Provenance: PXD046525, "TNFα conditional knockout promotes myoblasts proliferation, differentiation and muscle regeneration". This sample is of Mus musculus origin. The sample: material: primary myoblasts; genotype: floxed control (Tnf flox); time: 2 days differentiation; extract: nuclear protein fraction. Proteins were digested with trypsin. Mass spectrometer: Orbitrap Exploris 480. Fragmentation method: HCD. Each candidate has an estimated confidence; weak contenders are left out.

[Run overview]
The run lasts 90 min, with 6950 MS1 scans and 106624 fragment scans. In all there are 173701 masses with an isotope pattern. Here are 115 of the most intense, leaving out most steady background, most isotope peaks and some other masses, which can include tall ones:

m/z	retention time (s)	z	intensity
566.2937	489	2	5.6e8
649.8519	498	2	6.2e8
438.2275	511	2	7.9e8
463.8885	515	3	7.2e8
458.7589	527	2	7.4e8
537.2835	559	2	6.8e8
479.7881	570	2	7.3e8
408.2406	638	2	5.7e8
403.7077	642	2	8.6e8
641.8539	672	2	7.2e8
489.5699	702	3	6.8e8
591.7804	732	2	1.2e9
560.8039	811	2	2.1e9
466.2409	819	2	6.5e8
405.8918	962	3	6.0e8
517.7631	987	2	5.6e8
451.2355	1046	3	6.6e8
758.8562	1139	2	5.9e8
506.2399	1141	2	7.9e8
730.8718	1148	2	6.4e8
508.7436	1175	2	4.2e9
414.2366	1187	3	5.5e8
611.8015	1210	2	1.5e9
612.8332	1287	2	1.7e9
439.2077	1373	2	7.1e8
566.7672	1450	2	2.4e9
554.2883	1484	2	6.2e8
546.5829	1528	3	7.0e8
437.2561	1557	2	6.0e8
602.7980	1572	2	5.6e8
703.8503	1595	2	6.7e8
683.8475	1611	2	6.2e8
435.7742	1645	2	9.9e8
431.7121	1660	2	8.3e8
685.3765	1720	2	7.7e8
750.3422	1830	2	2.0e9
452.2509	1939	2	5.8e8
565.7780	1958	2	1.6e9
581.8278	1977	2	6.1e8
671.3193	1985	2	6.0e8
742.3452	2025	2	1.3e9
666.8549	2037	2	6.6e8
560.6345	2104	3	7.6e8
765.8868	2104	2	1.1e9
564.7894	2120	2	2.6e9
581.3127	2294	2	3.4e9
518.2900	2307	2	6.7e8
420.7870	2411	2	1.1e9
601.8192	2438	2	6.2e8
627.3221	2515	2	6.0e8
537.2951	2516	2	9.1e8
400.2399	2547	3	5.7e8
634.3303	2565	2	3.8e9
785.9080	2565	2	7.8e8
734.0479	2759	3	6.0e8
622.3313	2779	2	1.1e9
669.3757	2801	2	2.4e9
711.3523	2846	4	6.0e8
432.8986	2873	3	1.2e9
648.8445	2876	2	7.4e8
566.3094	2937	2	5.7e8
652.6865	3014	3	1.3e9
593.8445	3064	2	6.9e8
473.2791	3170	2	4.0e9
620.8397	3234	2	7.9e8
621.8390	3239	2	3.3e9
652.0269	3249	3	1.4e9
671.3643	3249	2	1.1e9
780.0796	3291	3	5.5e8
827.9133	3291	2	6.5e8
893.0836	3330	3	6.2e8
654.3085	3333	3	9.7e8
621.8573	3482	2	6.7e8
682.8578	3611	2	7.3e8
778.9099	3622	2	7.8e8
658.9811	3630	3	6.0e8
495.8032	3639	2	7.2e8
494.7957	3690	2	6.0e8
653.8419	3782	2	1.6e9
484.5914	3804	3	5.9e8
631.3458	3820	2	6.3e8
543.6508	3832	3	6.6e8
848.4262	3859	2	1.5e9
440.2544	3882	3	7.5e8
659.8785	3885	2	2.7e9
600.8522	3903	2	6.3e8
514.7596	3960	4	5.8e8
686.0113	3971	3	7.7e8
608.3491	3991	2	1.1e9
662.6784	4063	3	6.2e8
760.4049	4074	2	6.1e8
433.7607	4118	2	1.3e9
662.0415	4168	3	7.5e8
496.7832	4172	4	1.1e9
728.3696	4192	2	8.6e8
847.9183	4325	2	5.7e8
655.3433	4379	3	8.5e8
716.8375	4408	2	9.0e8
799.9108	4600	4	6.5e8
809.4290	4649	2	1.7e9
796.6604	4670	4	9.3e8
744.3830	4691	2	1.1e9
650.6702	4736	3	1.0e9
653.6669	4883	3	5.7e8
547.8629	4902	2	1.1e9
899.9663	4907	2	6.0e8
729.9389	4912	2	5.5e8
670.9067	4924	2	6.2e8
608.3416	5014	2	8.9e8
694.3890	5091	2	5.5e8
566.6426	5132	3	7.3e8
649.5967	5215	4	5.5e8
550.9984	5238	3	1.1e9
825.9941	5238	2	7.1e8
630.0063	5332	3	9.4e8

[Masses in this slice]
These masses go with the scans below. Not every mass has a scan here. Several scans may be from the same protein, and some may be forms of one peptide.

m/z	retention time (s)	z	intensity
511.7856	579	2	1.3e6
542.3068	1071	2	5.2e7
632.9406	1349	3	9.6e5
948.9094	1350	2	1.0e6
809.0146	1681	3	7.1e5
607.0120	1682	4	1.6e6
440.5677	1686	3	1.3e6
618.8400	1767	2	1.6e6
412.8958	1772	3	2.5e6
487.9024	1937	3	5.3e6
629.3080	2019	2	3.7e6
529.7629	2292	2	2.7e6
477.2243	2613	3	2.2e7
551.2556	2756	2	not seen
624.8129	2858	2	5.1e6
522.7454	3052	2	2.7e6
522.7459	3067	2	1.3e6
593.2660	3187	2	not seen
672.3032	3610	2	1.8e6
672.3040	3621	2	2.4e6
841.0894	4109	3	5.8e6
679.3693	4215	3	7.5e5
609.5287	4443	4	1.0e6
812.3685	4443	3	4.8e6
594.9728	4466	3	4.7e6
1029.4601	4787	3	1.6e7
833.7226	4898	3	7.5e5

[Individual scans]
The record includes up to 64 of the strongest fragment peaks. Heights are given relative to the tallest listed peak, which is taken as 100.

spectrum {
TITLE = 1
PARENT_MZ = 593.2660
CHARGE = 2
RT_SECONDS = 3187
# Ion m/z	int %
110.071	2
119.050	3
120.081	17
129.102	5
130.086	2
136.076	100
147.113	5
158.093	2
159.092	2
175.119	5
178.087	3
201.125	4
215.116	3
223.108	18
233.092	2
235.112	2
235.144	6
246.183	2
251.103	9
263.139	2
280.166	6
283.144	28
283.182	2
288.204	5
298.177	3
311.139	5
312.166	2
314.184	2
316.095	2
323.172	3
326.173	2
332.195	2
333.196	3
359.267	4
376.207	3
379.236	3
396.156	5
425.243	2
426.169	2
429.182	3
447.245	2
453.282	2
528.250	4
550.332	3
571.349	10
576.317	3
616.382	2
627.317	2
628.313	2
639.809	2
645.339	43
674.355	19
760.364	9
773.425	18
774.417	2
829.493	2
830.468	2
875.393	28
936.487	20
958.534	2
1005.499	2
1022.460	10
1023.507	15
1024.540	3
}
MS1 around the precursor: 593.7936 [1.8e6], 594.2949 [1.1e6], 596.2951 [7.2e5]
Potential peptides:
1. YFDDPMELR [99%]
Source protein: ADP-ribosylation factor GTPase-activating protein 3 (Arfgap3, Q9D8S3)
Identified fragments: 175.119 is y1; 288.204 is y2; 645.339 is y5; 323.172 is y5++; 760.364 is y6; 875.393 is y7; 1022.460 is y8; 311.139 is b2; 426.169 is b3; 158.093 is y1-NH3; 628.313 is y5-NH3; 283.144 is a2; 120.081 is imm(F); 136.076 is imm(Y)

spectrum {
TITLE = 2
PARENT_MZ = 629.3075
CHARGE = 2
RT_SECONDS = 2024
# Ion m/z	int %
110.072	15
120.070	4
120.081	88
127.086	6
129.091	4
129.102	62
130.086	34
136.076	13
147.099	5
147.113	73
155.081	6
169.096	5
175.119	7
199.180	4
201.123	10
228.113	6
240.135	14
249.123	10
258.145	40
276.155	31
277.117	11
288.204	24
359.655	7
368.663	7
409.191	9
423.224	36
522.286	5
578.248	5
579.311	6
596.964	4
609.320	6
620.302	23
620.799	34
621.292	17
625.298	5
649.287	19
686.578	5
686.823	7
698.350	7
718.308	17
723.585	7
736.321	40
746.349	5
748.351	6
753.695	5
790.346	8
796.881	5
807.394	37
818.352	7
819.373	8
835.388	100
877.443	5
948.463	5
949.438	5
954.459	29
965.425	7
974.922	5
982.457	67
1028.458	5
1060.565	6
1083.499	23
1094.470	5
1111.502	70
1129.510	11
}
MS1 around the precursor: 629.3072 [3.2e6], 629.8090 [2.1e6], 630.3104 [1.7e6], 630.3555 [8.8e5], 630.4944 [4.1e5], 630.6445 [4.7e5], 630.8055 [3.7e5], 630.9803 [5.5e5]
Potential peptides:
1. RNC(cam)FASVFEK [99%]
Source protein: Actin-related protein 2/3 complex subunit 2 (Arpc2, Q9CVB6)
Identified fragments: 147.113 is y1; 276.155 is y2; 423.224 is y3; 609.320 is y5; 578.248 is b4; 649.287 is b5; 736.321 is b6; 368.663 is b6++; 835.388 is b7; 982.457 is b8; 1111.502 is b9; 129.102 is y1-H2O; 130.086 is y1-NH3; 258.145 is y2-H2O; 1083.499 is y9-H2O; 718.308 is b6-H2O; 359.655 is b6-H2O++; 409.191 is b7-H2O++; 965.425 is b8-NH3; 1094.470 is b9-NH3; 621.292 is a5; 807.394 is a7; 954.459 is a8; 620.302 is p-H2O++; 620.799 is p-NH3++; 249.123 is FE-CO internal; 277.117 is FE internal; 120.081 is imm(F)

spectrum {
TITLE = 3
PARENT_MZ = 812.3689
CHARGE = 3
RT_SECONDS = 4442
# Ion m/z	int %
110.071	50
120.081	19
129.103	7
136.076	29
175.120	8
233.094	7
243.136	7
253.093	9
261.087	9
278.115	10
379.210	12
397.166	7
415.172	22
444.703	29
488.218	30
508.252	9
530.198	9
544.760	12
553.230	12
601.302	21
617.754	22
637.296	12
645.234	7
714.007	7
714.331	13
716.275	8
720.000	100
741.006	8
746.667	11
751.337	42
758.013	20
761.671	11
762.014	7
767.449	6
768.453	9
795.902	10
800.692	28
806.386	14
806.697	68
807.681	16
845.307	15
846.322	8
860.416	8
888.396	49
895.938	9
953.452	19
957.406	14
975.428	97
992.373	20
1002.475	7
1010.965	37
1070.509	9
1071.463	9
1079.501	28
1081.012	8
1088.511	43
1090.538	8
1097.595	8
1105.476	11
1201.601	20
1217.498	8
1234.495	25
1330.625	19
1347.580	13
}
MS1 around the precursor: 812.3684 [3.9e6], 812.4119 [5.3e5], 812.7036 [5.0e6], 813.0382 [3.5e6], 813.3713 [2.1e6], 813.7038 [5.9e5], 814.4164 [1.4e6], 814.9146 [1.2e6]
Potential peptides:
1. YNHDDAEFLELLSHNEEFGR [99%]
Source protein: Cytochrome P450 1B1 (Cyp1b1, Q64429)
Identified fragments: 175.120 is y1; 379.210 is y3; 508.252 is y4; 637.296 is y5; 751.337 is y6; 888.396 is y7; 444.703 is y7++; 975.428 is y8; 488.218 is y8++; 1088.511 is y9; 544.760 is y9++; 1201.601 is y10; 601.302 is y10++; 1330.625 is y11; 795.902 is y13++; 860.416 is y14++; 895.938 is y15++; 953.452 is y16++; 1010.965 is y17++; 1079.501 is y18++; 720.000 is y18+++; 758.013 is y19+++; 278.115 is b2; 415.172 is b3; 530.198 is b4; 645.234 is b5; 845.307 is b7; 992.373 is b8; 553.230 is b9++; 1234.495 is b10; 617.754 is b10++; 1347.580 is b11; 957.406 is y8-H2O; 1070.509 is y9-H2O; 261.087 is b2-NH3; 397.166 is b3-H2O; 806.697 is p-NH3+++; 243.136 is LE internal; 253.093 is HD internal; 110.071 is imm(H); 120.081 is imm(F); 136.076 is imm(Y)

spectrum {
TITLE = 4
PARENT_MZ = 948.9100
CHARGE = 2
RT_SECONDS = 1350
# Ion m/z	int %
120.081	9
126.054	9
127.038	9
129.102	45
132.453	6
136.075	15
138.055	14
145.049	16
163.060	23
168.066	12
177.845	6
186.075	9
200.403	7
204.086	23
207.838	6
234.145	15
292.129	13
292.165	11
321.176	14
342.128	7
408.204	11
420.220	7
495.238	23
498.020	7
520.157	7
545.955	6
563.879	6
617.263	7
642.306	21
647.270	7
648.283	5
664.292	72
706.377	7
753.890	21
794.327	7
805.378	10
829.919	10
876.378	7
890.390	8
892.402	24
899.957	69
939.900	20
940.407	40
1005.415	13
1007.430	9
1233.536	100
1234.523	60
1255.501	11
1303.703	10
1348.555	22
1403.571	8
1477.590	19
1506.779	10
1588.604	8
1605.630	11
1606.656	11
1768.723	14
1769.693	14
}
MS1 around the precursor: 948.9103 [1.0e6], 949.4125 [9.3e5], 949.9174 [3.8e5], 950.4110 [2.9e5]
Potential peptides:
1. KYQEDPEDSYFSSSSK [99%]
Source protein: ADP-ribosylation factor GTPase-activating protein 3 (Arfgap3, Q9D8S3)
Identified fragments: 234.145 is y2; 321.176 is y3; 408.204 is y4; 495.238 is y5; 642.306 is y6; 805.378 is y7; 892.402 is y8; 1007.430 is y9; 1233.536 is y11; 617.263 is y11++; 1348.555 is y12; 1477.590 is y13; 1605.630 is y14; 1768.723 is y15; 292.165 is b2; 420.220 is b3; 664.292 is b5; 890.390 is b7; 1005.415 is b8; 1255.501 is b10; 129.102 is y1-H2O; 1588.604 is y14-NH3; 794.327 is y14-H2O++; 647.270 is b5-NH3; 939.900 is p-H2O++; 940.407 is p-NH3++; 292.129 is YQ internal; 342.128 is EDP internal; 120.081 is imm(F); 136.075 is imm(Y)

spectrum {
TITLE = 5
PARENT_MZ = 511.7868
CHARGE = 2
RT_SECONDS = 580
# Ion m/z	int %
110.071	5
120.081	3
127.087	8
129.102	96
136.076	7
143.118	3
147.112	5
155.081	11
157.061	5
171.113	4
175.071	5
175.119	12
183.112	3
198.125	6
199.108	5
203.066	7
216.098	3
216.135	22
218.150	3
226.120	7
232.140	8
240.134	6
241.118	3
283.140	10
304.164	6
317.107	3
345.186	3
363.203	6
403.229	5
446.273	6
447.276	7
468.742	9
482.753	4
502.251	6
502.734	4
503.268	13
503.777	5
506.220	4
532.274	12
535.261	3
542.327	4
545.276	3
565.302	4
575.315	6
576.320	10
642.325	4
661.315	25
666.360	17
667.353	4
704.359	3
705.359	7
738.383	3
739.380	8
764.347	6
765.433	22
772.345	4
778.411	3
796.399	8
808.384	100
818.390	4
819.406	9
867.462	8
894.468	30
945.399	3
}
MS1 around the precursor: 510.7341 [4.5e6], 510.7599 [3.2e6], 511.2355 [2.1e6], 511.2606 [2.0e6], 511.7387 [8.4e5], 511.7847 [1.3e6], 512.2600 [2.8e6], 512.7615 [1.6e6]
Potential peptides:
1. KEVTYQVR [99%]
Source protein: Beta-mannosidase (Manba, Q8K2I4)
Identified fragments: 175.119 is y1; 565.302 is y4; 666.360 is y5; 765.433 is y6; 894.468 is y7; 240.134 is b2-H2O; 241.118 is b2-NH3; 503.268 is p-NH3++; 136.076 is imm(Y)

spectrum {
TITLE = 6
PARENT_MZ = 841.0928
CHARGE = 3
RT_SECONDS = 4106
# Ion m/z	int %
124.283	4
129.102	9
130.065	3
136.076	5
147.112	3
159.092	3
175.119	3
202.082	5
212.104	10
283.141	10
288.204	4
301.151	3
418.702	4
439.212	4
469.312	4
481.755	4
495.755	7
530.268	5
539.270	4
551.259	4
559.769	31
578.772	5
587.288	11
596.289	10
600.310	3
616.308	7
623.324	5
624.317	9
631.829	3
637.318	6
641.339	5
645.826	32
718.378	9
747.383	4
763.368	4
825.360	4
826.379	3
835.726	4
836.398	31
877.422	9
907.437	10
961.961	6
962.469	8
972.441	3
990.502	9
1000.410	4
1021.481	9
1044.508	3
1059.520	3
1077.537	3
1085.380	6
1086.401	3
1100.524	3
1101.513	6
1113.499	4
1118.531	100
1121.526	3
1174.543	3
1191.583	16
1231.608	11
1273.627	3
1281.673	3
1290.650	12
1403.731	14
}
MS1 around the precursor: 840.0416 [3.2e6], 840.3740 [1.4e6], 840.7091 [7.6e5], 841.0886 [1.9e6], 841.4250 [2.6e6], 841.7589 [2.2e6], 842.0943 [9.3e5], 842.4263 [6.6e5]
Potential peptides:
1. KQTAGNYNLSNVLPNAPDMAQFK [99%]
Source protein: ADP-ribosylation factor GTPase-activating protein 3 (Arfgap3, Q9D8S3)
Identified fragments: 147.112 is y1; 624.317 is y5; 836.398 is y7; 418.702 is y7++; 907.437 is y8; 1021.481 is y9; 1118.531 is y10; 559.769 is y10++; 1231.608 is y11; 616.308 is y11++; 600.310 is b6; 763.368 is b7; 877.422 is b8; 439.212 is b8++; 990.502 is b9; 495.755 is b9++; 1077.537 is b10; 539.270 is b10++; 1191.583 is b11; 596.289 is b11++; 1290.650 is b12; 645.826 is b12++; 1403.731 is b13; 129.102 is y1-H2O; 1100.524 is y10-H2O; 1101.513 is y10-NH3; 551.259 is y10-NH3++; 1059.520 is b10-H2O; 530.268 is b10-H2O++; 1174.543 is b11-NH3; 587.288 is b11-H2O++; 1273.627 is b12-NH3; 637.318 is b12-NH3++; 202.082 is SN internal; 212.104 is PN internal; 283.141 is PNA internal; 301.151 is QTA internal; 136.076 is imm(Y)

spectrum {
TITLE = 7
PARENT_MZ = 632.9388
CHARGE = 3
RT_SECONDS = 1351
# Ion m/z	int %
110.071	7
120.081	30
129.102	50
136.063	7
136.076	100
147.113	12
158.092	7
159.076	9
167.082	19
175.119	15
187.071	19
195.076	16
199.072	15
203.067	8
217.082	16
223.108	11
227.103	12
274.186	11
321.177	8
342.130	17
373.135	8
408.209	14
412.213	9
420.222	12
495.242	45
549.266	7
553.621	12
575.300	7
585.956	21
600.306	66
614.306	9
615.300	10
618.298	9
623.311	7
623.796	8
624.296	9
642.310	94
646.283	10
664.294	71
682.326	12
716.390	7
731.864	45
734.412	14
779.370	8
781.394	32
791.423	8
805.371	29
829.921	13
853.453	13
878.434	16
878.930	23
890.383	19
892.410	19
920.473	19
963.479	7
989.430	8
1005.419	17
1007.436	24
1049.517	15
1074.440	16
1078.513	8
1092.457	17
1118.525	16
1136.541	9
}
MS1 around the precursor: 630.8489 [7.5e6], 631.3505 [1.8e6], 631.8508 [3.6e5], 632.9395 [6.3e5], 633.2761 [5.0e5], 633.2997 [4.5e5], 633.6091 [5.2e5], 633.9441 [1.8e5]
The same neutral mass as scan 4, at another charge and at about the same time. The peaks in common include scan 4's b8, y3, y4, y5, y6, y7, y8 and y9.
Potential peptides:
1. KYQEDPEDSYFSSSSK [90%]
Source protein: ADP-ribosylation factor GTPase-activating protein 3 (Arfgap3, Q9D8S3)
Identified fragments: 147.113 is y1; 321.177 is y3; 408.209 is y4; 495.242 is y5; 642.310 is y6; 805.371 is y7; 892.410 is y8; 1007.436 is y9; 420.222 is b3; 549.266 is b4; 664.294 is b5; 890.383 is b7; 1005.419 is b8; 1092.457 is b9; 129.102 is y1-H2O; 624.296 is y6-H2O; 989.430 is y9-H2O; 646.283 is b5-H2O; 1074.440 is b9-H2O; 203.067 is DS internal; 227.103 is PE internal; 342.130 is EDP internal; 373.135 is QED internal; 120.081 is imm(F); 136.076 is imm(Y)

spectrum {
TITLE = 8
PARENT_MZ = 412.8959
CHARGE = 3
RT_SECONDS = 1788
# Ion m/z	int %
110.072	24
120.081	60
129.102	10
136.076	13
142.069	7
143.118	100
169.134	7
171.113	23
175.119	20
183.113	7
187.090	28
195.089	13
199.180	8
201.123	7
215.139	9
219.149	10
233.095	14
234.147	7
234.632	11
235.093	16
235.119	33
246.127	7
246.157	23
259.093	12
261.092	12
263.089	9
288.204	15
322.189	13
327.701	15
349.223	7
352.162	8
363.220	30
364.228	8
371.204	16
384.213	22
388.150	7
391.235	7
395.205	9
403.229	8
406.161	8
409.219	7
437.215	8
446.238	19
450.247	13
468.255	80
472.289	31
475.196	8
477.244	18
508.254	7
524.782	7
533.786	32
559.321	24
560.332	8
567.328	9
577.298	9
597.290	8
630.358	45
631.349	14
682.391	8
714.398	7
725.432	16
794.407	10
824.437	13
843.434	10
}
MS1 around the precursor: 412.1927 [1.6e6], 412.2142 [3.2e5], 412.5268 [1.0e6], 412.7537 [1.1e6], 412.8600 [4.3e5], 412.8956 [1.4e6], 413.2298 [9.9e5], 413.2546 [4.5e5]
Potential peptides:
1. GLLEGHALAEAR [99%]
Source protein: Cytochrome P450 1B1 (Cyp1b1, Q64429)
Identified fragments: 175.119 is y1; 246.157 is y2; 446.238 is y4; 559.321 is y5; 630.358 is y6; 384.213 is y7++; 824.437 is y8; 477.244 is y9++; 533.786 is y10++; 171.113 is b2; 524.782 is y10-H2O++; 143.118 is a2; 322.189 is HAL internal; 437.215 is LEGH internal; 110.072 is imm(H)
Further peaks fit a co-eluting peptide: MMEEFVPHSK (3+), giving 234.147 is y2; 263.089 is b2; 371.204 is y3; 468.255 is y4; 567.328 is y5; 714.398 is y6; 843.434 is y7

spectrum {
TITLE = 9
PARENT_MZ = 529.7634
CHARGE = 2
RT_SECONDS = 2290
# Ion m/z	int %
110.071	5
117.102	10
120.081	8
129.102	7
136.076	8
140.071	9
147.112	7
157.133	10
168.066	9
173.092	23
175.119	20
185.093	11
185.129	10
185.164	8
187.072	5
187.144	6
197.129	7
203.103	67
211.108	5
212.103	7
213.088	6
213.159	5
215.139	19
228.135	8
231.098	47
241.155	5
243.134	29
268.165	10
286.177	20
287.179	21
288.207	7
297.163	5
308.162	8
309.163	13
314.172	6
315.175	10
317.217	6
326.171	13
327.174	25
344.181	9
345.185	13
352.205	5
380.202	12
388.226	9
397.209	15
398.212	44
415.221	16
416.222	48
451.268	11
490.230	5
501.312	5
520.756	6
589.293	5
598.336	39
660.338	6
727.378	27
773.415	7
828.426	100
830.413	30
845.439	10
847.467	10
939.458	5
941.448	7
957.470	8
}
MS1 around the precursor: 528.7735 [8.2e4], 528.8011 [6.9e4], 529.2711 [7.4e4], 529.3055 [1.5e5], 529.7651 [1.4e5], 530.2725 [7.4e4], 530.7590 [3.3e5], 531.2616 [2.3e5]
Potential peptides:
1. TETEFYLR [99%]
Source protein: Beta-mannosidase (Manba, Q8K2I4)
Identified fragments: 175.119 is y1; 288.207 is y2; 451.268 is y3; 598.336 is y4; 727.378 is y5; 828.426 is y6; 957.470 is y7; 231.098 is b2; 939.458 is y7-H2O; 213.088 is b2-H2O; 203.103 is a2; 520.756 is p-H2O++; 120.081 is imm(F); 136.076 is imm(Y)

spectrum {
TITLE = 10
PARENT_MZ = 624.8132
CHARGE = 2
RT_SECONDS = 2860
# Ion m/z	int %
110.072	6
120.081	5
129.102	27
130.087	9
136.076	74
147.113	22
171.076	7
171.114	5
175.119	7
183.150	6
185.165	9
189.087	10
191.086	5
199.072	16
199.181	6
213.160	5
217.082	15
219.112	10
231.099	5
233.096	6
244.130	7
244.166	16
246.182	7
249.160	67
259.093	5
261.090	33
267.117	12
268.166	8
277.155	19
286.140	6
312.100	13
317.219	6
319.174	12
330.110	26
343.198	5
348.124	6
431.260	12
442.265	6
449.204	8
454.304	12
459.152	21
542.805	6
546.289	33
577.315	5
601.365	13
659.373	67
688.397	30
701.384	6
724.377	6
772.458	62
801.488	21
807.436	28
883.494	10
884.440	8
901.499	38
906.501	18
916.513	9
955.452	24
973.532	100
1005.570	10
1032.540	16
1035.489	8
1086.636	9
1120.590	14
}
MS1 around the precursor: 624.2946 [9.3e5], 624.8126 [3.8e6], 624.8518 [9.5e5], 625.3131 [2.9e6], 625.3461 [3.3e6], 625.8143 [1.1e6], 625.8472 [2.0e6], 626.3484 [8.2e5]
Potential peptides:
1. ESMELLDNAVK [99%]
Source protein: Cytochrome P450 1B1 (Cyp1b1, Q64429)
Identified fragments: 147.113 is y1; 246.182 is y2; 317.219 is y3; 431.260 is y4; 546.289 is y5; 659.373 is y6; 772.458 is y7; 901.499 is y8; 1032.540 is y9; 217.082 is b2; 348.124 is b3; 129.102 is y1-H2O; 130.087 is y1-NH3; 883.494 is y8-H2O; 199.072 is b2-H2O; 330.110 is b3-H2O; 459.152 is b4-H2O; 189.087 is a2
Further peaks fit a co-eluting peptide: YLGDLSGGQVLK (2+), giving 277.155 is b2; 449.204 is b4; 601.365 is y6; 688.397 is y7; 801.488 is y8; 916.513 is y9; 973.532 is y10

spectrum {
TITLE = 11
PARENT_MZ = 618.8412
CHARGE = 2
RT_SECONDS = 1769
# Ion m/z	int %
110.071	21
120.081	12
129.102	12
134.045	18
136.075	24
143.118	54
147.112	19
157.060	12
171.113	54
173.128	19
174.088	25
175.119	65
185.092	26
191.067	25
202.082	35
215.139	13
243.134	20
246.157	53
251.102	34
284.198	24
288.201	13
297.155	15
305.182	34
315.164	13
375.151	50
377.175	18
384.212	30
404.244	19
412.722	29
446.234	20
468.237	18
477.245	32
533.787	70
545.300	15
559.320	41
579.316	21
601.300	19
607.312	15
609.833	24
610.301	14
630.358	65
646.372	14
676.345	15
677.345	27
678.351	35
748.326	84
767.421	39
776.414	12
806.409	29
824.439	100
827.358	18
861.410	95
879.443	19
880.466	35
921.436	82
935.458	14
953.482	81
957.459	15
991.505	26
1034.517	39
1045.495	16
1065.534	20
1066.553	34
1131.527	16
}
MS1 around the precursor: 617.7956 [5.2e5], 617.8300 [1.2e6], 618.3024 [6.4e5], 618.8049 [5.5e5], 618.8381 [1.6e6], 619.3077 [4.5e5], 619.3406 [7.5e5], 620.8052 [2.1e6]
Same neutral mass as scan 8, at another charge and at about the same time. Shared peaks include that scan's y2, y4, y5, y6, y7++, y8, y9++ and y10++.
Potential peptides:
1. GLLEGHALAEAR [99%]
Source protein: Cytochrome P450 1B1 (Cyp1b1, Q64429)
Identified fragments: 175.119 is y1; 246.157 is y2; 446.234 is y4; 559.320 is y5; 630.358 is y6; 767.421 is y7; 384.212 is y7++; 824.439 is y8; 412.722 is y8++; 953.482 is y9; 477.245 is y9++; 533.787 is y10++; 171.113 is b2; 284.198 is b3; 678.351 is b7; 468.237 is y9-H2O++; 143.118 is a2; 609.833 is p-H2O++; 215.139 is LE-CO internal; 243.134 is LE internal; 110.071 is imm(H)
Further peaks fit a co-eluting peptide: NSLDC(cam)EIVSAK (2+), giving 147.112 is y1; 202.082 is b2; 305.182 is y3; 315.164 is b3; 806.409 is y7; 921.436 is y8; 1034.517 is y9

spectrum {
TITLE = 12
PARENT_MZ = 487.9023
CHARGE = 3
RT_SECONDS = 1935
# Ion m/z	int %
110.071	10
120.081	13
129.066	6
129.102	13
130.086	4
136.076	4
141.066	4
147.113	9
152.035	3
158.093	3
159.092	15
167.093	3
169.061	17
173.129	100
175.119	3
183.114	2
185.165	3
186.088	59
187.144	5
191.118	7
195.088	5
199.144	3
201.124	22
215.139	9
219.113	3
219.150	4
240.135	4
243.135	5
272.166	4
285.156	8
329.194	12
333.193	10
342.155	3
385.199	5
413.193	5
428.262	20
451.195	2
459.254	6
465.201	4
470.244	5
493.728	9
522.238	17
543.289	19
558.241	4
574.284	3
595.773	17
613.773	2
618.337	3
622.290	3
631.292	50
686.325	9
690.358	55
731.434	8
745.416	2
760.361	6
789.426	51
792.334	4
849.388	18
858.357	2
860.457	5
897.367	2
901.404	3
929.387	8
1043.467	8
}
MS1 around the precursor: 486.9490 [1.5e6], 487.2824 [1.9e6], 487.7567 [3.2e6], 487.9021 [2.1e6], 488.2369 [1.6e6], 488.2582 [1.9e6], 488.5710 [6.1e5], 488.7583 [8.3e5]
Potential peptides:
1. SLAFGHYSEHWK [99%]
Source protein: Cytochrome P450 1B1 (Cyp1b1, Q64429)
Identified fragments: 147.113 is y1; 333.193 is y2; 686.325 is y5; 849.388 is y6; 493.728 is y7++; 1043.467 is y8; 522.238 is y8++; 595.773 is y9++; 631.292 is y10++; 201.124 is b2; 129.102 is y1-H2O; 130.086 is y1-NH3; 622.290 is y10-H2O++; 183.114 is b2-H2O; 173.129 is a2; 167.093 is GH-CO internal; 191.118 is AF-CO internal; 195.088 is GH internal; 219.113 is AF internal; 342.155 is FGH internal; 413.193 is AFGH internal; 110.071 is imm(H); 120.081 is imm(F); 136.076 is imm(Y); 159.092 is imm(W)
Further peaks fit a co-eluting peptide: GQVFDVGPR (2+), giving 175.119 is y1; 186.088 is b2; 285.156 is b3; 329.194 is y3; 428.262 is y4; 543.289 is y5; 690.358 is y6; 789.426 is y7

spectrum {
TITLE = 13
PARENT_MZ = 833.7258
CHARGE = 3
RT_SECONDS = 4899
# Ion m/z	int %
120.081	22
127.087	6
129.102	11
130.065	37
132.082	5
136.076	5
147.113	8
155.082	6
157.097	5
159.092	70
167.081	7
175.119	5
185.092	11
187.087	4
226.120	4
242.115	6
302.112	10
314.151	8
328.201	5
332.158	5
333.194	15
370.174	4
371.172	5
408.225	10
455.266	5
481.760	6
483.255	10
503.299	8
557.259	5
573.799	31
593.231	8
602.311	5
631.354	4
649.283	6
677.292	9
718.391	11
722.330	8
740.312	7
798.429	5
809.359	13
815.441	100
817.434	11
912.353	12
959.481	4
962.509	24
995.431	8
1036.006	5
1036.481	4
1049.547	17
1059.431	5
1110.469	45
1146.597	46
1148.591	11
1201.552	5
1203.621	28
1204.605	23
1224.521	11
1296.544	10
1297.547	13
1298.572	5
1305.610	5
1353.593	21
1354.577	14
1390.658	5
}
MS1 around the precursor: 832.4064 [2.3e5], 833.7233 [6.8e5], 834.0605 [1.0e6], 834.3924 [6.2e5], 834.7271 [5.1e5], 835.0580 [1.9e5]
Potential peptides:
1. KAQC(cam)SFSWDWGPSFPSQGIWK [99%]
Source protein: Beta-mannosidase (Manba, Q8K2I4)
Identified fragments: 147.113 is y1; 333.194 is y2; 503.299 is y4; 631.354 is y5; 718.391 is y6; 815.441 is y7; 408.225 is y7++; 962.509 is y8; 481.760 is y8++; 1049.547 is y9; 1146.597 is y10; 573.799 is y10++; 1203.621 is y11; 602.311 is y11++; 328.201 is b3; 722.330 is b6; 809.359 is b7; 995.431 is b8; 1110.469 is b9; 1296.544 is b10; 1353.593 is b11; 677.292 is b11++; 129.102 is y1-H2O; 798.429 is y7-NH3; 557.259 is b5-H2O; 127.087 is GP-CO internal; 155.082 is GP internal; 157.097 is PS-CO internal; 167.081 is PS-H2O internal; 185.092 is PS internal; 242.115 is GPS internal; 302.112 is WD internal; 370.174 is PSQG internal; 483.255 is PSQGI internal; 120.081 is imm(F); 159.092 is imm(W); 1297.547 is b10 isotope

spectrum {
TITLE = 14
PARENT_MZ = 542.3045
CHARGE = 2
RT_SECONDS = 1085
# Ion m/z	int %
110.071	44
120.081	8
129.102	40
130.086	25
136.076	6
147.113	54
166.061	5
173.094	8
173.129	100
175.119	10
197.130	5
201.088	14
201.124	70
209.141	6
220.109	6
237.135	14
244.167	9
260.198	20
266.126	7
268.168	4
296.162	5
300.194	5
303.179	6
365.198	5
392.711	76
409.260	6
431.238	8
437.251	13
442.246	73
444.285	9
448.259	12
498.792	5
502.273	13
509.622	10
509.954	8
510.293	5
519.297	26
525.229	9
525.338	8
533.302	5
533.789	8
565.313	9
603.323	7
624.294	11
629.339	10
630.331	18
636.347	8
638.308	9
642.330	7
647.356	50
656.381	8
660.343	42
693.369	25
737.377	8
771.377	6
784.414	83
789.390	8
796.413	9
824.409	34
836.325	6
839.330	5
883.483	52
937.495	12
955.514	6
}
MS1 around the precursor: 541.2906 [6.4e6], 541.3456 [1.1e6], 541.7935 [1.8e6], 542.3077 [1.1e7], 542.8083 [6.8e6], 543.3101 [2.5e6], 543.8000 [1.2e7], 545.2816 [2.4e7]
Potential peptides:
1. SIVHQAGMLK [99%]
Source protein: Actin-related protein 2/3 complex subunit 2 (Arpc2, Q9CVB6)
Identified fragments: 147.113 is y1; 260.198 is y2; 448.259 is y4; 519.297 is y5; 647.356 is y6; 784.414 is y7; 392.711 is y7++; 883.483 is y8; 442.246 is y8++; 498.792 is y9++; 201.124 is b2; 300.194 is b3; 437.251 is b4; 565.313 is b5; 636.347 is b6; 693.369 is b7; 824.409 is b8; 937.495 is b9; 129.102 is y1-H2O; 130.086 is y1-NH3; 502.273 is y5-NH3; 630.331 is y6-NH3; 173.129 is a2; 409.260 is a4; 796.413 is a8; 533.302 is p-H2O++; 533.789 is p-NH3++; 209.141 is VH-CO internal; 237.135 is VH internal; 266.126 is HQ internal; 110.071 is imm(H)

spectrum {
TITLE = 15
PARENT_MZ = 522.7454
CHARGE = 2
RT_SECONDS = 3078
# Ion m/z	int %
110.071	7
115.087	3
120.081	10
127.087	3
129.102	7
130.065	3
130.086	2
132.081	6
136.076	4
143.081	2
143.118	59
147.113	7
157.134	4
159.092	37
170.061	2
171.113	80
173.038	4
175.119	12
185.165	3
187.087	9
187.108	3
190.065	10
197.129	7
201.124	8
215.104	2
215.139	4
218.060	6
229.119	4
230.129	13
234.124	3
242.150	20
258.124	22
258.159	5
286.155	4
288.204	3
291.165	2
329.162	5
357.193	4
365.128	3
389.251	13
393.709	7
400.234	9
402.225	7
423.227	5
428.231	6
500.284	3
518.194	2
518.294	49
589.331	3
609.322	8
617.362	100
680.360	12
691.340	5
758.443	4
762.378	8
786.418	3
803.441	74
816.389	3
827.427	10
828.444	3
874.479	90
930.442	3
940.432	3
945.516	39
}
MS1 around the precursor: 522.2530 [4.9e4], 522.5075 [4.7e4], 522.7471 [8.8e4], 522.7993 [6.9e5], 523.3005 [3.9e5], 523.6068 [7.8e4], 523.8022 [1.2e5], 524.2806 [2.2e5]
Against scan 2, this peptide measures about 213.12 Da lighter. The peaks in common include scan 2's y1, y3 and y5. Shifted by that mass: scan 2's b4 to 365.128 (b3 here).
Potential peptides:
1. NCFASVFEK [80%]
2. something unlisted [20%]
Source protein: Actin-related protein 2/3 complex subunit 2 (Arpc2, Q9CVB6), if the peptide is right
Identified fragments: 147.113 is y1; 423.227 is y3; 609.322 is y5; 680.360 is y6; 827.427 is y7; 930.442 is y8; 218.060 is b2; 365.128 is b3; 129.102 is y1-H2O; 130.086 is y1-NH3; 190.065 is a2; 120.081 is imm(F)

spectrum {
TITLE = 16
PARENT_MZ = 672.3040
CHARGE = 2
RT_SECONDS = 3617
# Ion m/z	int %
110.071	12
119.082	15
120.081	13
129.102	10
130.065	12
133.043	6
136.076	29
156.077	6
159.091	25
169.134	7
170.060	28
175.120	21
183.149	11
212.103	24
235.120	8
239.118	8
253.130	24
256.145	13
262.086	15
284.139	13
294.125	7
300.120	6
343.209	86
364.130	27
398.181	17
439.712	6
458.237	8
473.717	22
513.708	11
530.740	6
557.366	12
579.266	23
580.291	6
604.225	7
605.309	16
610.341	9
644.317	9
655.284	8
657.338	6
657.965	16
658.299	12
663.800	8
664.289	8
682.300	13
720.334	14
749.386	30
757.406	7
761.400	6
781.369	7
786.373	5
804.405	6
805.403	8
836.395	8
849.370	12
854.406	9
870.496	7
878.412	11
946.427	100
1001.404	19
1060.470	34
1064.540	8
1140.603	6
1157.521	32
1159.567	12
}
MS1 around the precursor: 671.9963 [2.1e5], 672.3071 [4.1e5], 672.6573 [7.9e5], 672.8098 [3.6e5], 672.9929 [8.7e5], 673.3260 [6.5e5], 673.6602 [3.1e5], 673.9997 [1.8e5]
Potential peptides:
1. WPNPEDFDPAR [99%]
Source protein: Cytochrome P450 1B1 (Cyp1b1, Q64429)
Identified fragments: 175.120 is y1; 343.209 is y3; 458.237 is y4; 605.309 is y5; 720.334 is y6; 849.370 is y7; 946.427 is y8; 473.717 is y8++; 1060.470 is y9; 530.740 is y9++; 1157.521 is y10; 579.266 is y10++; 284.139 is b2; 398.181 is b3; 1001.404 is b8; 256.145 is a2; 663.800 is p-NH3++; 212.103 is PN internal; 604.225 is PEDFD internal; 120.081 is imm(F); 159.091 is imm(W)

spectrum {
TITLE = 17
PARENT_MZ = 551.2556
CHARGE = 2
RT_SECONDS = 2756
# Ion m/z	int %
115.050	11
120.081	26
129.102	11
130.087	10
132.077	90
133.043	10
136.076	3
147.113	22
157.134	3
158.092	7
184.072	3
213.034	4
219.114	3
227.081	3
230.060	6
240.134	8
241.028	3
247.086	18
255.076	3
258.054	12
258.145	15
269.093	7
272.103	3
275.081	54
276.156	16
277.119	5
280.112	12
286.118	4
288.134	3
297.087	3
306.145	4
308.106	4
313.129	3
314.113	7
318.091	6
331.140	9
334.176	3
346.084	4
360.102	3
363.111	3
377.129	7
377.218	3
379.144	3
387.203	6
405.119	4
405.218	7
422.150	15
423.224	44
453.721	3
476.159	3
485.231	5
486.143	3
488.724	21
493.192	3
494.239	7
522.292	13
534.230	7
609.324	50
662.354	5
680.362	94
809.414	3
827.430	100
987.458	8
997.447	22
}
Relative to scan 2, the neutral mass is about 156.10 Da lighter. The peaks in common include scan 2's y1, y2, y3 and y5. Shifted by that mass: scan 2's b4 to 422.150 (b3 here), b5 to 493.192 (b4 here).
Potential peptides:
1. NC(cam)FASVFEK [99%]
Source protein: Actin-related protein 2/3 complex subunit 2 (Arpc2, Q9CVB6)
Identified fragments: 147.113 is y1; 276.156 is y2; 423.224 is y3; 522.292 is y4; 609.324 is y5; 680.362 is y6; 827.430 is y7; 987.458 is y8; 494.239 is y8++; 275.081 is b2; 422.150 is b3; 493.192 is b4; 129.102 is y1-H2O; 130.087 is y1-NH3; 258.145 is y2-H2O; 662.354 is y6-H2O; 809.414 is y7-H2O; 485.231 is y8-H2O++; 258.054 is b2-NH3; 405.119 is b3-NH3; 476.159 is b4-NH3; 247.086 is a2; 219.114 is FA internal; 277.119 is FE internal; 280.112 is C(cam)F-CO internal; 288.134 is FAS-H2O internal; 306.145 is FAS internal; 308.106 is C(cam)F internal; 334.176 is SVF internal; 379.144 is C(cam)FA internal; 120.081 is imm(F); 133.043 is imm(C(cam))

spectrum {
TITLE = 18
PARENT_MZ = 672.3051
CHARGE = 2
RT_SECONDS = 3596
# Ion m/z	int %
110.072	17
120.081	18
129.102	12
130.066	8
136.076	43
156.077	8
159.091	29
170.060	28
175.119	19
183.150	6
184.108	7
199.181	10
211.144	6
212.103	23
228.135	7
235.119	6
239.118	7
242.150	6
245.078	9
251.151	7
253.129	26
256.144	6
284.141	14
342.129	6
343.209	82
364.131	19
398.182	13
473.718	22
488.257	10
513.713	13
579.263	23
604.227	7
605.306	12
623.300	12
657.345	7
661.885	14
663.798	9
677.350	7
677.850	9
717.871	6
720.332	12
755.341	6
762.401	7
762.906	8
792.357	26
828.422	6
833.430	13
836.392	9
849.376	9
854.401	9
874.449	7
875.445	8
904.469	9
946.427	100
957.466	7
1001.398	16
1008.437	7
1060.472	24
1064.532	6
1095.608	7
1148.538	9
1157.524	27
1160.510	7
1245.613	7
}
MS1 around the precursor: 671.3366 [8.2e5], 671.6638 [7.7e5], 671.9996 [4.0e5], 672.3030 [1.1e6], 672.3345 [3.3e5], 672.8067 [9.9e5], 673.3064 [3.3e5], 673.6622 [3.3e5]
Same precursor as scan 16 and at about the same time. The peaks in common include that scan's y5, y6, y7, y8, y8++, y9, y10 and y10++.
Potential peptides:
1. WPNPEDFDPAR [99%]
Source protein: Cytochrome P450 1B1 (Cyp1b1, Q64429)
Identified fragments: 175.119 is y1; 343.209 is y3; 605.306 is y5; 720.332 is y6; 849.376 is y7; 946.427 is y8; 473.718 is y8++; 1060.472 is y9; 1157.524 is y10; 579.263 is y10++; 284.141 is b2; 398.182 is b3; 1001.398 is b8; 256.144 is a2; 663.798 is p-NH3++; 184.108 is PN-CO internal; 212.103 is PN internal; 245.078 is ED internal; 342.129 is PED internal; 604.227 is PEDFD internal; 120.081 is imm(F); 159.091 is imm(W)

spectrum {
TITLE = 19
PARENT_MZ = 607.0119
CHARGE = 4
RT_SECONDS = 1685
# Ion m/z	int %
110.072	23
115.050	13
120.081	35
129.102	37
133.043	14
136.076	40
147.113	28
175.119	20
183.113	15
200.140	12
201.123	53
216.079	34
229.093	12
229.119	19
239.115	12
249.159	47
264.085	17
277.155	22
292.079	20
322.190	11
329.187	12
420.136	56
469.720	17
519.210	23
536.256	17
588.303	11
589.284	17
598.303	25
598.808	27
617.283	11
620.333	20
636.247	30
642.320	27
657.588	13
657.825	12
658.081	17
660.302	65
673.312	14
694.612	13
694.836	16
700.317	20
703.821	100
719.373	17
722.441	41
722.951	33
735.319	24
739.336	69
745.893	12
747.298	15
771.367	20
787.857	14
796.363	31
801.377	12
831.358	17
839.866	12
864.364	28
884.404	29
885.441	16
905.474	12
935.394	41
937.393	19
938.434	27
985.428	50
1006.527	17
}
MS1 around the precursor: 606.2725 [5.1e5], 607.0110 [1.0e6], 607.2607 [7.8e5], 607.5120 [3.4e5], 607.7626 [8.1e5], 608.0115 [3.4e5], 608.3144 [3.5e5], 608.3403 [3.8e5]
Potential peptides:
1. C(cam)MQVGGNSNASSFFHQHGC(cam)ATK [99%]
Source protein: ADP-ribosylation factor GTPase-activating protein 3 (Arfgap3, Q9D8S3)
Identified fragments: 147.113 is y1; 536.256 is y5; 673.312 is y6; 801.377 is y7; 938.434 is y8; 469.720 is y8++; 660.302 is y11++; 703.821 is y12++; 739.336 is y13++; 796.363 is y14++; 839.866 is y15++; 617.283 is y17+++; 292.079 is b2; 420.136 is b3; 519.210 is b4; 747.298 is b7; 129.102 is y1-H2O; 787.857 is y14-NH3++; 831.358 is y15-NH3++; 133.043 is a1; 264.085 is a2; 229.093 is GGN internal; 110.072 is imm(H); 120.081 is imm(F)

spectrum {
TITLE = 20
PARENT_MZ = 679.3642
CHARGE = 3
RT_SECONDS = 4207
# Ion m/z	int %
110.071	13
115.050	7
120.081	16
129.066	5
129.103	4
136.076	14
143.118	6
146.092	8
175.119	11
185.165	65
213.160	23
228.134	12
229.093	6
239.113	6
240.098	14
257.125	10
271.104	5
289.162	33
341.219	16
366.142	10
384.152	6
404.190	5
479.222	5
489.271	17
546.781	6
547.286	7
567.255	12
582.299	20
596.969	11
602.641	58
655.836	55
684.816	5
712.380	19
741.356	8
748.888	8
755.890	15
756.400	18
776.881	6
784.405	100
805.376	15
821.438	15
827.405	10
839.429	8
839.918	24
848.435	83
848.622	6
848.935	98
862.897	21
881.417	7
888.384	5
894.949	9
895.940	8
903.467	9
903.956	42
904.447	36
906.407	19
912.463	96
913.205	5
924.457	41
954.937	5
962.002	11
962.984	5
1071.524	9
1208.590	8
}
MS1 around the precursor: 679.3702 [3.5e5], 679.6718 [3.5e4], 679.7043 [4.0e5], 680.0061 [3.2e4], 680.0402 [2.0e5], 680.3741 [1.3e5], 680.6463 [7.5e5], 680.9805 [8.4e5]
Potential peptides:
1. LVQQGSIFADRPPFASFR [99%]
Source protein: Cytochrome P450 1B1 (Cyp1b1, Q64429)
Identified fragments: 175.119 is y1; 821.438 is y7; 489.271 is y8++; 546.781 is y9++; 582.299 is y10++; 655.836 is y11++; 712.380 is y12++; 755.890 is y13++; 784.405 is y14++; 848.435 is y15++; 912.463 is y16++; 962.002 is y17++; 213.160 is b2; 341.219 is b3; 839.429 is y15-H2O++; 839.918 is y15-NH3++; 903.467 is y16-H2O++; 903.956 is y16-NH3++; 848.935 is b16-H2O++; 185.165 is a2; 228.134 is VQ internal; 257.125 is QQ internal; 120.081 is imm(F); 547.286 is y9++ isotope

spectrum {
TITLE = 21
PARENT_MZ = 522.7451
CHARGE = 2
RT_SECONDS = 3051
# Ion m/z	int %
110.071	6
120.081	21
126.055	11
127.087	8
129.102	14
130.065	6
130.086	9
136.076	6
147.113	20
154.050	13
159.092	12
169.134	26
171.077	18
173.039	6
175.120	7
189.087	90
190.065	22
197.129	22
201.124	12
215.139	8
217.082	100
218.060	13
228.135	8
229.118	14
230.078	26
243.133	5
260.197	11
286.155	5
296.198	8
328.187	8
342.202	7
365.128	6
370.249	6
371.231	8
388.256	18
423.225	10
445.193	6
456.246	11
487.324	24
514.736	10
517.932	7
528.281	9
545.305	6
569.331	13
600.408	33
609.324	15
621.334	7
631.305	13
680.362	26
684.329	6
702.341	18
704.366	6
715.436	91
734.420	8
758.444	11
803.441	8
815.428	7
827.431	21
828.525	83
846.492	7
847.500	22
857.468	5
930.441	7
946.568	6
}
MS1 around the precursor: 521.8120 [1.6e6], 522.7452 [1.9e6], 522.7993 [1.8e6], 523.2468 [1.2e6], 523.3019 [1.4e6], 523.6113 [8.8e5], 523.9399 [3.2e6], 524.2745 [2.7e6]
Against scan 17, the neutral mass is about 57.02 Da lighter. Shared peaks include that scan's y1, y3, y5, y6 and y7. Moved by the same mass: scan 17's b2 to 218.060, b3 to 365.128, y8 to 930.441.
Potential peptides:
1. NCFASVFEK [90%]
Source protein: Actin-related protein 2/3 complex subunit 2 (Arpc2, Q9CVB6)
Identified fragments: 147.113 is y1; 423.225 is y3; 609.324 is y5; 680.362 is y6; 827.431 is y7; 930.441 is y8; 218.060 is b2; 365.128 is b3; 129.102 is y1-H2O; 130.086 is y1-NH3; 190.065 is a2; 120.081 is imm(F)

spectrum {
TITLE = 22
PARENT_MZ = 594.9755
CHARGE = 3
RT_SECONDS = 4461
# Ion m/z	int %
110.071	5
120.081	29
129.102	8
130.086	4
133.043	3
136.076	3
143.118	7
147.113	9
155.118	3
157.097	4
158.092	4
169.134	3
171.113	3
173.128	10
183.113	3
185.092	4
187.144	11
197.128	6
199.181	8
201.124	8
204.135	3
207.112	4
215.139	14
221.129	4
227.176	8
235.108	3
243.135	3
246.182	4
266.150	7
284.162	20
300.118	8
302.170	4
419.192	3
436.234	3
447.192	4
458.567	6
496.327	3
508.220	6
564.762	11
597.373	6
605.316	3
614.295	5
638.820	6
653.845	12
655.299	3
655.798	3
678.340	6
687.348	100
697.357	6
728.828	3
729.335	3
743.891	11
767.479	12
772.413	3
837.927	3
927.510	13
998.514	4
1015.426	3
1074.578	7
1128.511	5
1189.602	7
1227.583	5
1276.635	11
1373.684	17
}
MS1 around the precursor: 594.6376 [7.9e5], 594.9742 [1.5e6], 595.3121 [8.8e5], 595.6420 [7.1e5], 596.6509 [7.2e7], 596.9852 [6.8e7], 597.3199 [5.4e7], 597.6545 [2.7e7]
Potential peptides:
1. ELFSPTNYHFLSSLK [90%]
Source protein: Beta-mannosidase (Manba, Q8K2I4)
Identified fragments: 147.113 is y1; 605.316 is y10++; 653.845 is y11++; 697.357 is y12++; 243.135 is b2; 129.102 is y1-H2O; 130.086 is y1-NH3; 215.139 is a2; 110.071 is imm(H); 120.081 is imm(F); 136.076 is imm(Y)

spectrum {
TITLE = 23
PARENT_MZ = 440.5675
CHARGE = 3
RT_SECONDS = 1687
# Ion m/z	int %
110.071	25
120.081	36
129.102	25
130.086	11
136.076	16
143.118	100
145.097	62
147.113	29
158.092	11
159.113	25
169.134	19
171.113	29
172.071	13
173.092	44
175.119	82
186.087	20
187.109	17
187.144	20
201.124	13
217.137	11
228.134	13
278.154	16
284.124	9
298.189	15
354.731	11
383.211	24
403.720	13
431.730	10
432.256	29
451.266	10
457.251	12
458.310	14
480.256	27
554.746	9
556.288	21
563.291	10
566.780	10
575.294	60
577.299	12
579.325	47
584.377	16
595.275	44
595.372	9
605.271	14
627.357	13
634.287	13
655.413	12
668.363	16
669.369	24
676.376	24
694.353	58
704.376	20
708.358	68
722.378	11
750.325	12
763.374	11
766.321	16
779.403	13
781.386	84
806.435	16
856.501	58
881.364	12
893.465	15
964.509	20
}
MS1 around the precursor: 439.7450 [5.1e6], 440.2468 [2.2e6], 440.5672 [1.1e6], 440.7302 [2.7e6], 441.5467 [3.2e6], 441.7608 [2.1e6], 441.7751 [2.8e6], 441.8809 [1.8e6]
Potential peptides:
1. AVGQASHLYFAR [99%]
Source protein: Cytochrome P450 1B1 (Cyp1b1, Q64429)
Identified fragments: 175.119 is y1; 556.288 is y4; 669.369 is y5; 806.435 is y6; 403.720 is y6++; 893.465 is y7; 964.509 is y8; 575.294 is y10++; 171.113 is b2; 228.134 is b3; 158.092 is y1-NH3; 566.780 is y10-NH3++; 634.287 is b7-NH3; 143.118 is a2; 110.071 is imm(H); 120.081 is imm(F); 136.076 is imm(Y)

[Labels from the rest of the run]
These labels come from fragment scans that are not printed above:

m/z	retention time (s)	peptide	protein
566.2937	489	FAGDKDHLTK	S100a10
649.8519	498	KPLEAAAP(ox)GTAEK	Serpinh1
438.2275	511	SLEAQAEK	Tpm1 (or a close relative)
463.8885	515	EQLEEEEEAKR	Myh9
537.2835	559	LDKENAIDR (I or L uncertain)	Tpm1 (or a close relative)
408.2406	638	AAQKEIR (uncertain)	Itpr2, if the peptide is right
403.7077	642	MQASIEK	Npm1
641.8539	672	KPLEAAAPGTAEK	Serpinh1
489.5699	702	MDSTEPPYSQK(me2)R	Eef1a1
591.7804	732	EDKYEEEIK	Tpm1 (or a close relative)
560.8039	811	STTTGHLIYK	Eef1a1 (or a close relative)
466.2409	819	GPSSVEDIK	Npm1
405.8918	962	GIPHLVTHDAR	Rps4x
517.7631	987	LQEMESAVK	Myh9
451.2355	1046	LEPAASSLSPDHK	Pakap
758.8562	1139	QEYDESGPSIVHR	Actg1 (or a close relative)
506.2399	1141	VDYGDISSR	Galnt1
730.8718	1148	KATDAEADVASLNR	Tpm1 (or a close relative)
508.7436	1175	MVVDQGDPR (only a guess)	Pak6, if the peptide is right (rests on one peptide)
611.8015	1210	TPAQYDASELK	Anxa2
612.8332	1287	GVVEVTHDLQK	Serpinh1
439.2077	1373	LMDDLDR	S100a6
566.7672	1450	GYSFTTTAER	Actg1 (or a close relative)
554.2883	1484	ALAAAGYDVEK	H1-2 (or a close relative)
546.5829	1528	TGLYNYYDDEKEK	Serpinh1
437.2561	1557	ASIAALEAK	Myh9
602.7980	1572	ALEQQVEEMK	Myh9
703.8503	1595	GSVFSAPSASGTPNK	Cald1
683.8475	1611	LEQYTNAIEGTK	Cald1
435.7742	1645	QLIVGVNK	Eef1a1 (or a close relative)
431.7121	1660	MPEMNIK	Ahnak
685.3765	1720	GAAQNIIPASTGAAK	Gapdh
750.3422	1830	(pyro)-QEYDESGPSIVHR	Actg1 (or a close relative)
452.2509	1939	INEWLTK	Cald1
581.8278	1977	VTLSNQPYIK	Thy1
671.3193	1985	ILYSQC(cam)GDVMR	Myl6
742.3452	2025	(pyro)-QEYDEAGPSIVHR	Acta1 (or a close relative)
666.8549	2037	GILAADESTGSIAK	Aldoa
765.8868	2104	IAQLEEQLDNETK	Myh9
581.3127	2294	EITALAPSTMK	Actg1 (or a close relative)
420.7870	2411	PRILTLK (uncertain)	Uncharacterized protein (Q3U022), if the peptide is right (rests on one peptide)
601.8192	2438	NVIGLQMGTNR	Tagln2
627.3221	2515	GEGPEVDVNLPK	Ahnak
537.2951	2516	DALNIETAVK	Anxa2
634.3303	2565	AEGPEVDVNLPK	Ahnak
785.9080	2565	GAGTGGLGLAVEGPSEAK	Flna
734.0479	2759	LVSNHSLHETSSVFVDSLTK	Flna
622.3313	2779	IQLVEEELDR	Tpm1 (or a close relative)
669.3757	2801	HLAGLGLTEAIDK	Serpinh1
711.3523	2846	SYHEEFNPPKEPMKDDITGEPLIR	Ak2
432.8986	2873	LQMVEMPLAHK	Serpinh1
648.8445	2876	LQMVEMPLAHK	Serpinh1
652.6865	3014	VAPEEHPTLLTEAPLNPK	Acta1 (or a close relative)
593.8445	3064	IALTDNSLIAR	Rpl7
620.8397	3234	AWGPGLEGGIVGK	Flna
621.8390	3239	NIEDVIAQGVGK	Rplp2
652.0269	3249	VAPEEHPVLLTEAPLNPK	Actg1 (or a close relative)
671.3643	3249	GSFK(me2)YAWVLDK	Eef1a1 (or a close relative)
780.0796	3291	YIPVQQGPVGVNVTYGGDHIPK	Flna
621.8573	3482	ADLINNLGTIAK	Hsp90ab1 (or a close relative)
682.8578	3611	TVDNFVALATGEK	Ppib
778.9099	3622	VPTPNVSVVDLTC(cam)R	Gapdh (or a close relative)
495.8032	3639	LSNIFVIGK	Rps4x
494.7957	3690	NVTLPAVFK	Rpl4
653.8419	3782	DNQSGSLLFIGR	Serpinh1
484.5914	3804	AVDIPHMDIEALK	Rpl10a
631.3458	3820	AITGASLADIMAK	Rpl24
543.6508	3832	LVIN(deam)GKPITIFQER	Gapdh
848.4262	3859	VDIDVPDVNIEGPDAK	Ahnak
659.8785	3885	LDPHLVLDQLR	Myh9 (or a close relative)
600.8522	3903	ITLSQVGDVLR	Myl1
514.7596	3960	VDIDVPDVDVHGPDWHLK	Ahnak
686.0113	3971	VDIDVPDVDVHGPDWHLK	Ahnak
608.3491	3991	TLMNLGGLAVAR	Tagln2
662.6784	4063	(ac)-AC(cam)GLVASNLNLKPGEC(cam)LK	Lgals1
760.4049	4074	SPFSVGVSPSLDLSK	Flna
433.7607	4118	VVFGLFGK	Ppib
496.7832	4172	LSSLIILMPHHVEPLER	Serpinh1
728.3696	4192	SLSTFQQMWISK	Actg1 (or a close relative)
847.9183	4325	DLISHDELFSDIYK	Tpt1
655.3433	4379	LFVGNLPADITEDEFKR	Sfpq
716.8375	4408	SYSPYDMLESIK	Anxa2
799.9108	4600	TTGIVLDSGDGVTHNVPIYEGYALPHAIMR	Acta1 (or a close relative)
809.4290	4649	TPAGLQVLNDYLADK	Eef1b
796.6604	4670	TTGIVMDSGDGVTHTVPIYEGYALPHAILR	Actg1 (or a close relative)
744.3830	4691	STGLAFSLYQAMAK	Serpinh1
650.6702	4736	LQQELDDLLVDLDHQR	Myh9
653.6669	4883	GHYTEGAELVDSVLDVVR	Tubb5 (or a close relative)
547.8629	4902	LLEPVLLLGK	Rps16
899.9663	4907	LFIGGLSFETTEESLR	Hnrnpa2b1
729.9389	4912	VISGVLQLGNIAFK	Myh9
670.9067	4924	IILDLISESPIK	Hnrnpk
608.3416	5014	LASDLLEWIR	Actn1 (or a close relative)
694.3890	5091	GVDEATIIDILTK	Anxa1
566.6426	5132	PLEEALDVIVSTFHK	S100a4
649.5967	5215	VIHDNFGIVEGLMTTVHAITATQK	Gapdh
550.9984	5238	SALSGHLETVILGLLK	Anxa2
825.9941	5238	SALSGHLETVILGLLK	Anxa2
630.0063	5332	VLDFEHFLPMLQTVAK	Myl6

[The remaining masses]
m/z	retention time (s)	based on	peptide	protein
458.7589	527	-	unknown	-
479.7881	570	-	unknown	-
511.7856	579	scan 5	KEVTYQVR	Manba
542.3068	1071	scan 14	SIVHQAGMLK	Arpc2
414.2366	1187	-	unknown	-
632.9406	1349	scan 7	KYQEDPEDSYFSSSSK	Arfgap3
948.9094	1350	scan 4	KYQEDPEDSYFSSSSK	Arfgap3
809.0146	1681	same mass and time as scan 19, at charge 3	C(cam)MQVGGNSNASSFFHQHGC(cam)ATK	Arfgap3
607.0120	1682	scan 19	C(cam)MQVGGNSNASSFFHQHGC(cam)ATK	Arfgap3
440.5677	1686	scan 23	AVGQASHLYFAR	Cyp1b1
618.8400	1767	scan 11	GLLEGHALAEAR	Cyp1b1
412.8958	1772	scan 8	GLLEGHALAEAR	Cyp1b1
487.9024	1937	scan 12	SLAFGHYSEHWK	Cyp1b1
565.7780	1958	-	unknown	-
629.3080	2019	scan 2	RNC(cam)FASVFEK	Arpc2
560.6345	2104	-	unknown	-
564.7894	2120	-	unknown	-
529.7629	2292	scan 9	TETEFYLR	Manba
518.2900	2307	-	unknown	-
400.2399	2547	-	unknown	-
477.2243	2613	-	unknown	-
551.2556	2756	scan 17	NC(cam)FASVFEK	Arpc2
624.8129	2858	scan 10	ESMELLDNAVK	Cyp1b1
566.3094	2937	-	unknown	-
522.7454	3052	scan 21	NCFASVFEK	Arpc2
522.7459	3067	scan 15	NCFASVFEK (uncertain)	Arpc2, if the peptide is right
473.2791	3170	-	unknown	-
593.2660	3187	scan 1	YFDDPMELR	Arfgap3
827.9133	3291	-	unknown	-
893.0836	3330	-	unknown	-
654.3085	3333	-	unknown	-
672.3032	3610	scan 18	WPNPEDFDPAR	Cyp1b1
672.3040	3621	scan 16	WPNPEDFDPAR	Cyp1b1
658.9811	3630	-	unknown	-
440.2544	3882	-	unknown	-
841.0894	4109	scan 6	KQTAGNYNLSNVLPNAPDMAQFK	Arfgap3
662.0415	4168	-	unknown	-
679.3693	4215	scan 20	LVQQGSIFADRPPFASFR	Cyp1b1
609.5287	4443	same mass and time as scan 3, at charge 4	YNHDDAEFLELLSHNEEFGR	Cyp1b1
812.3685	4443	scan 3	YNHDDAEFLELLSHNEEFGR	Cyp1b1
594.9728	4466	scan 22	ELFSPTNYHFLSSLK	Manba
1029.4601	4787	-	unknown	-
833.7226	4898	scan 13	KAQC(cam)SFSWDWGPSFPSQGIWK	Manba

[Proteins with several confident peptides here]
- Scans 1, 4, 6, 7 and 19: 4 peptides of ADP-ribosylation factor GTPase-activating protein 3 (Arfgap3, Q9D8S3). These scans cover residues 78-99, 340-355, 363-371 and 474-496 of its 523 residues.
- Scans 2, 14, 17 and 21: 3 peptides of Actin-related protein 2/3 complex subunit 2 (Arpc2, Q9CVB6). These scans cover residues 108-127 of its 300 residues. Scan 15 may belong here too.
- Scans 3, 8, 10, 11, 12, 16, 18, 20 and 23: 7 peptides of Cytochrome P450 1B1 (Cyp1b1, Q64429). These scans cover residues 65-76, 107-124, 131-142, 164-175, 214-233, 434-444 and 524-534 of its 543 residues.
- Scans 5, 9, 13 and 22: 4 peptides of Beta-mannosidase (Manba, Q8K2I4). These scans cover residues 183-203, 434-441, 632-639 and 780-794 of its 879 residues.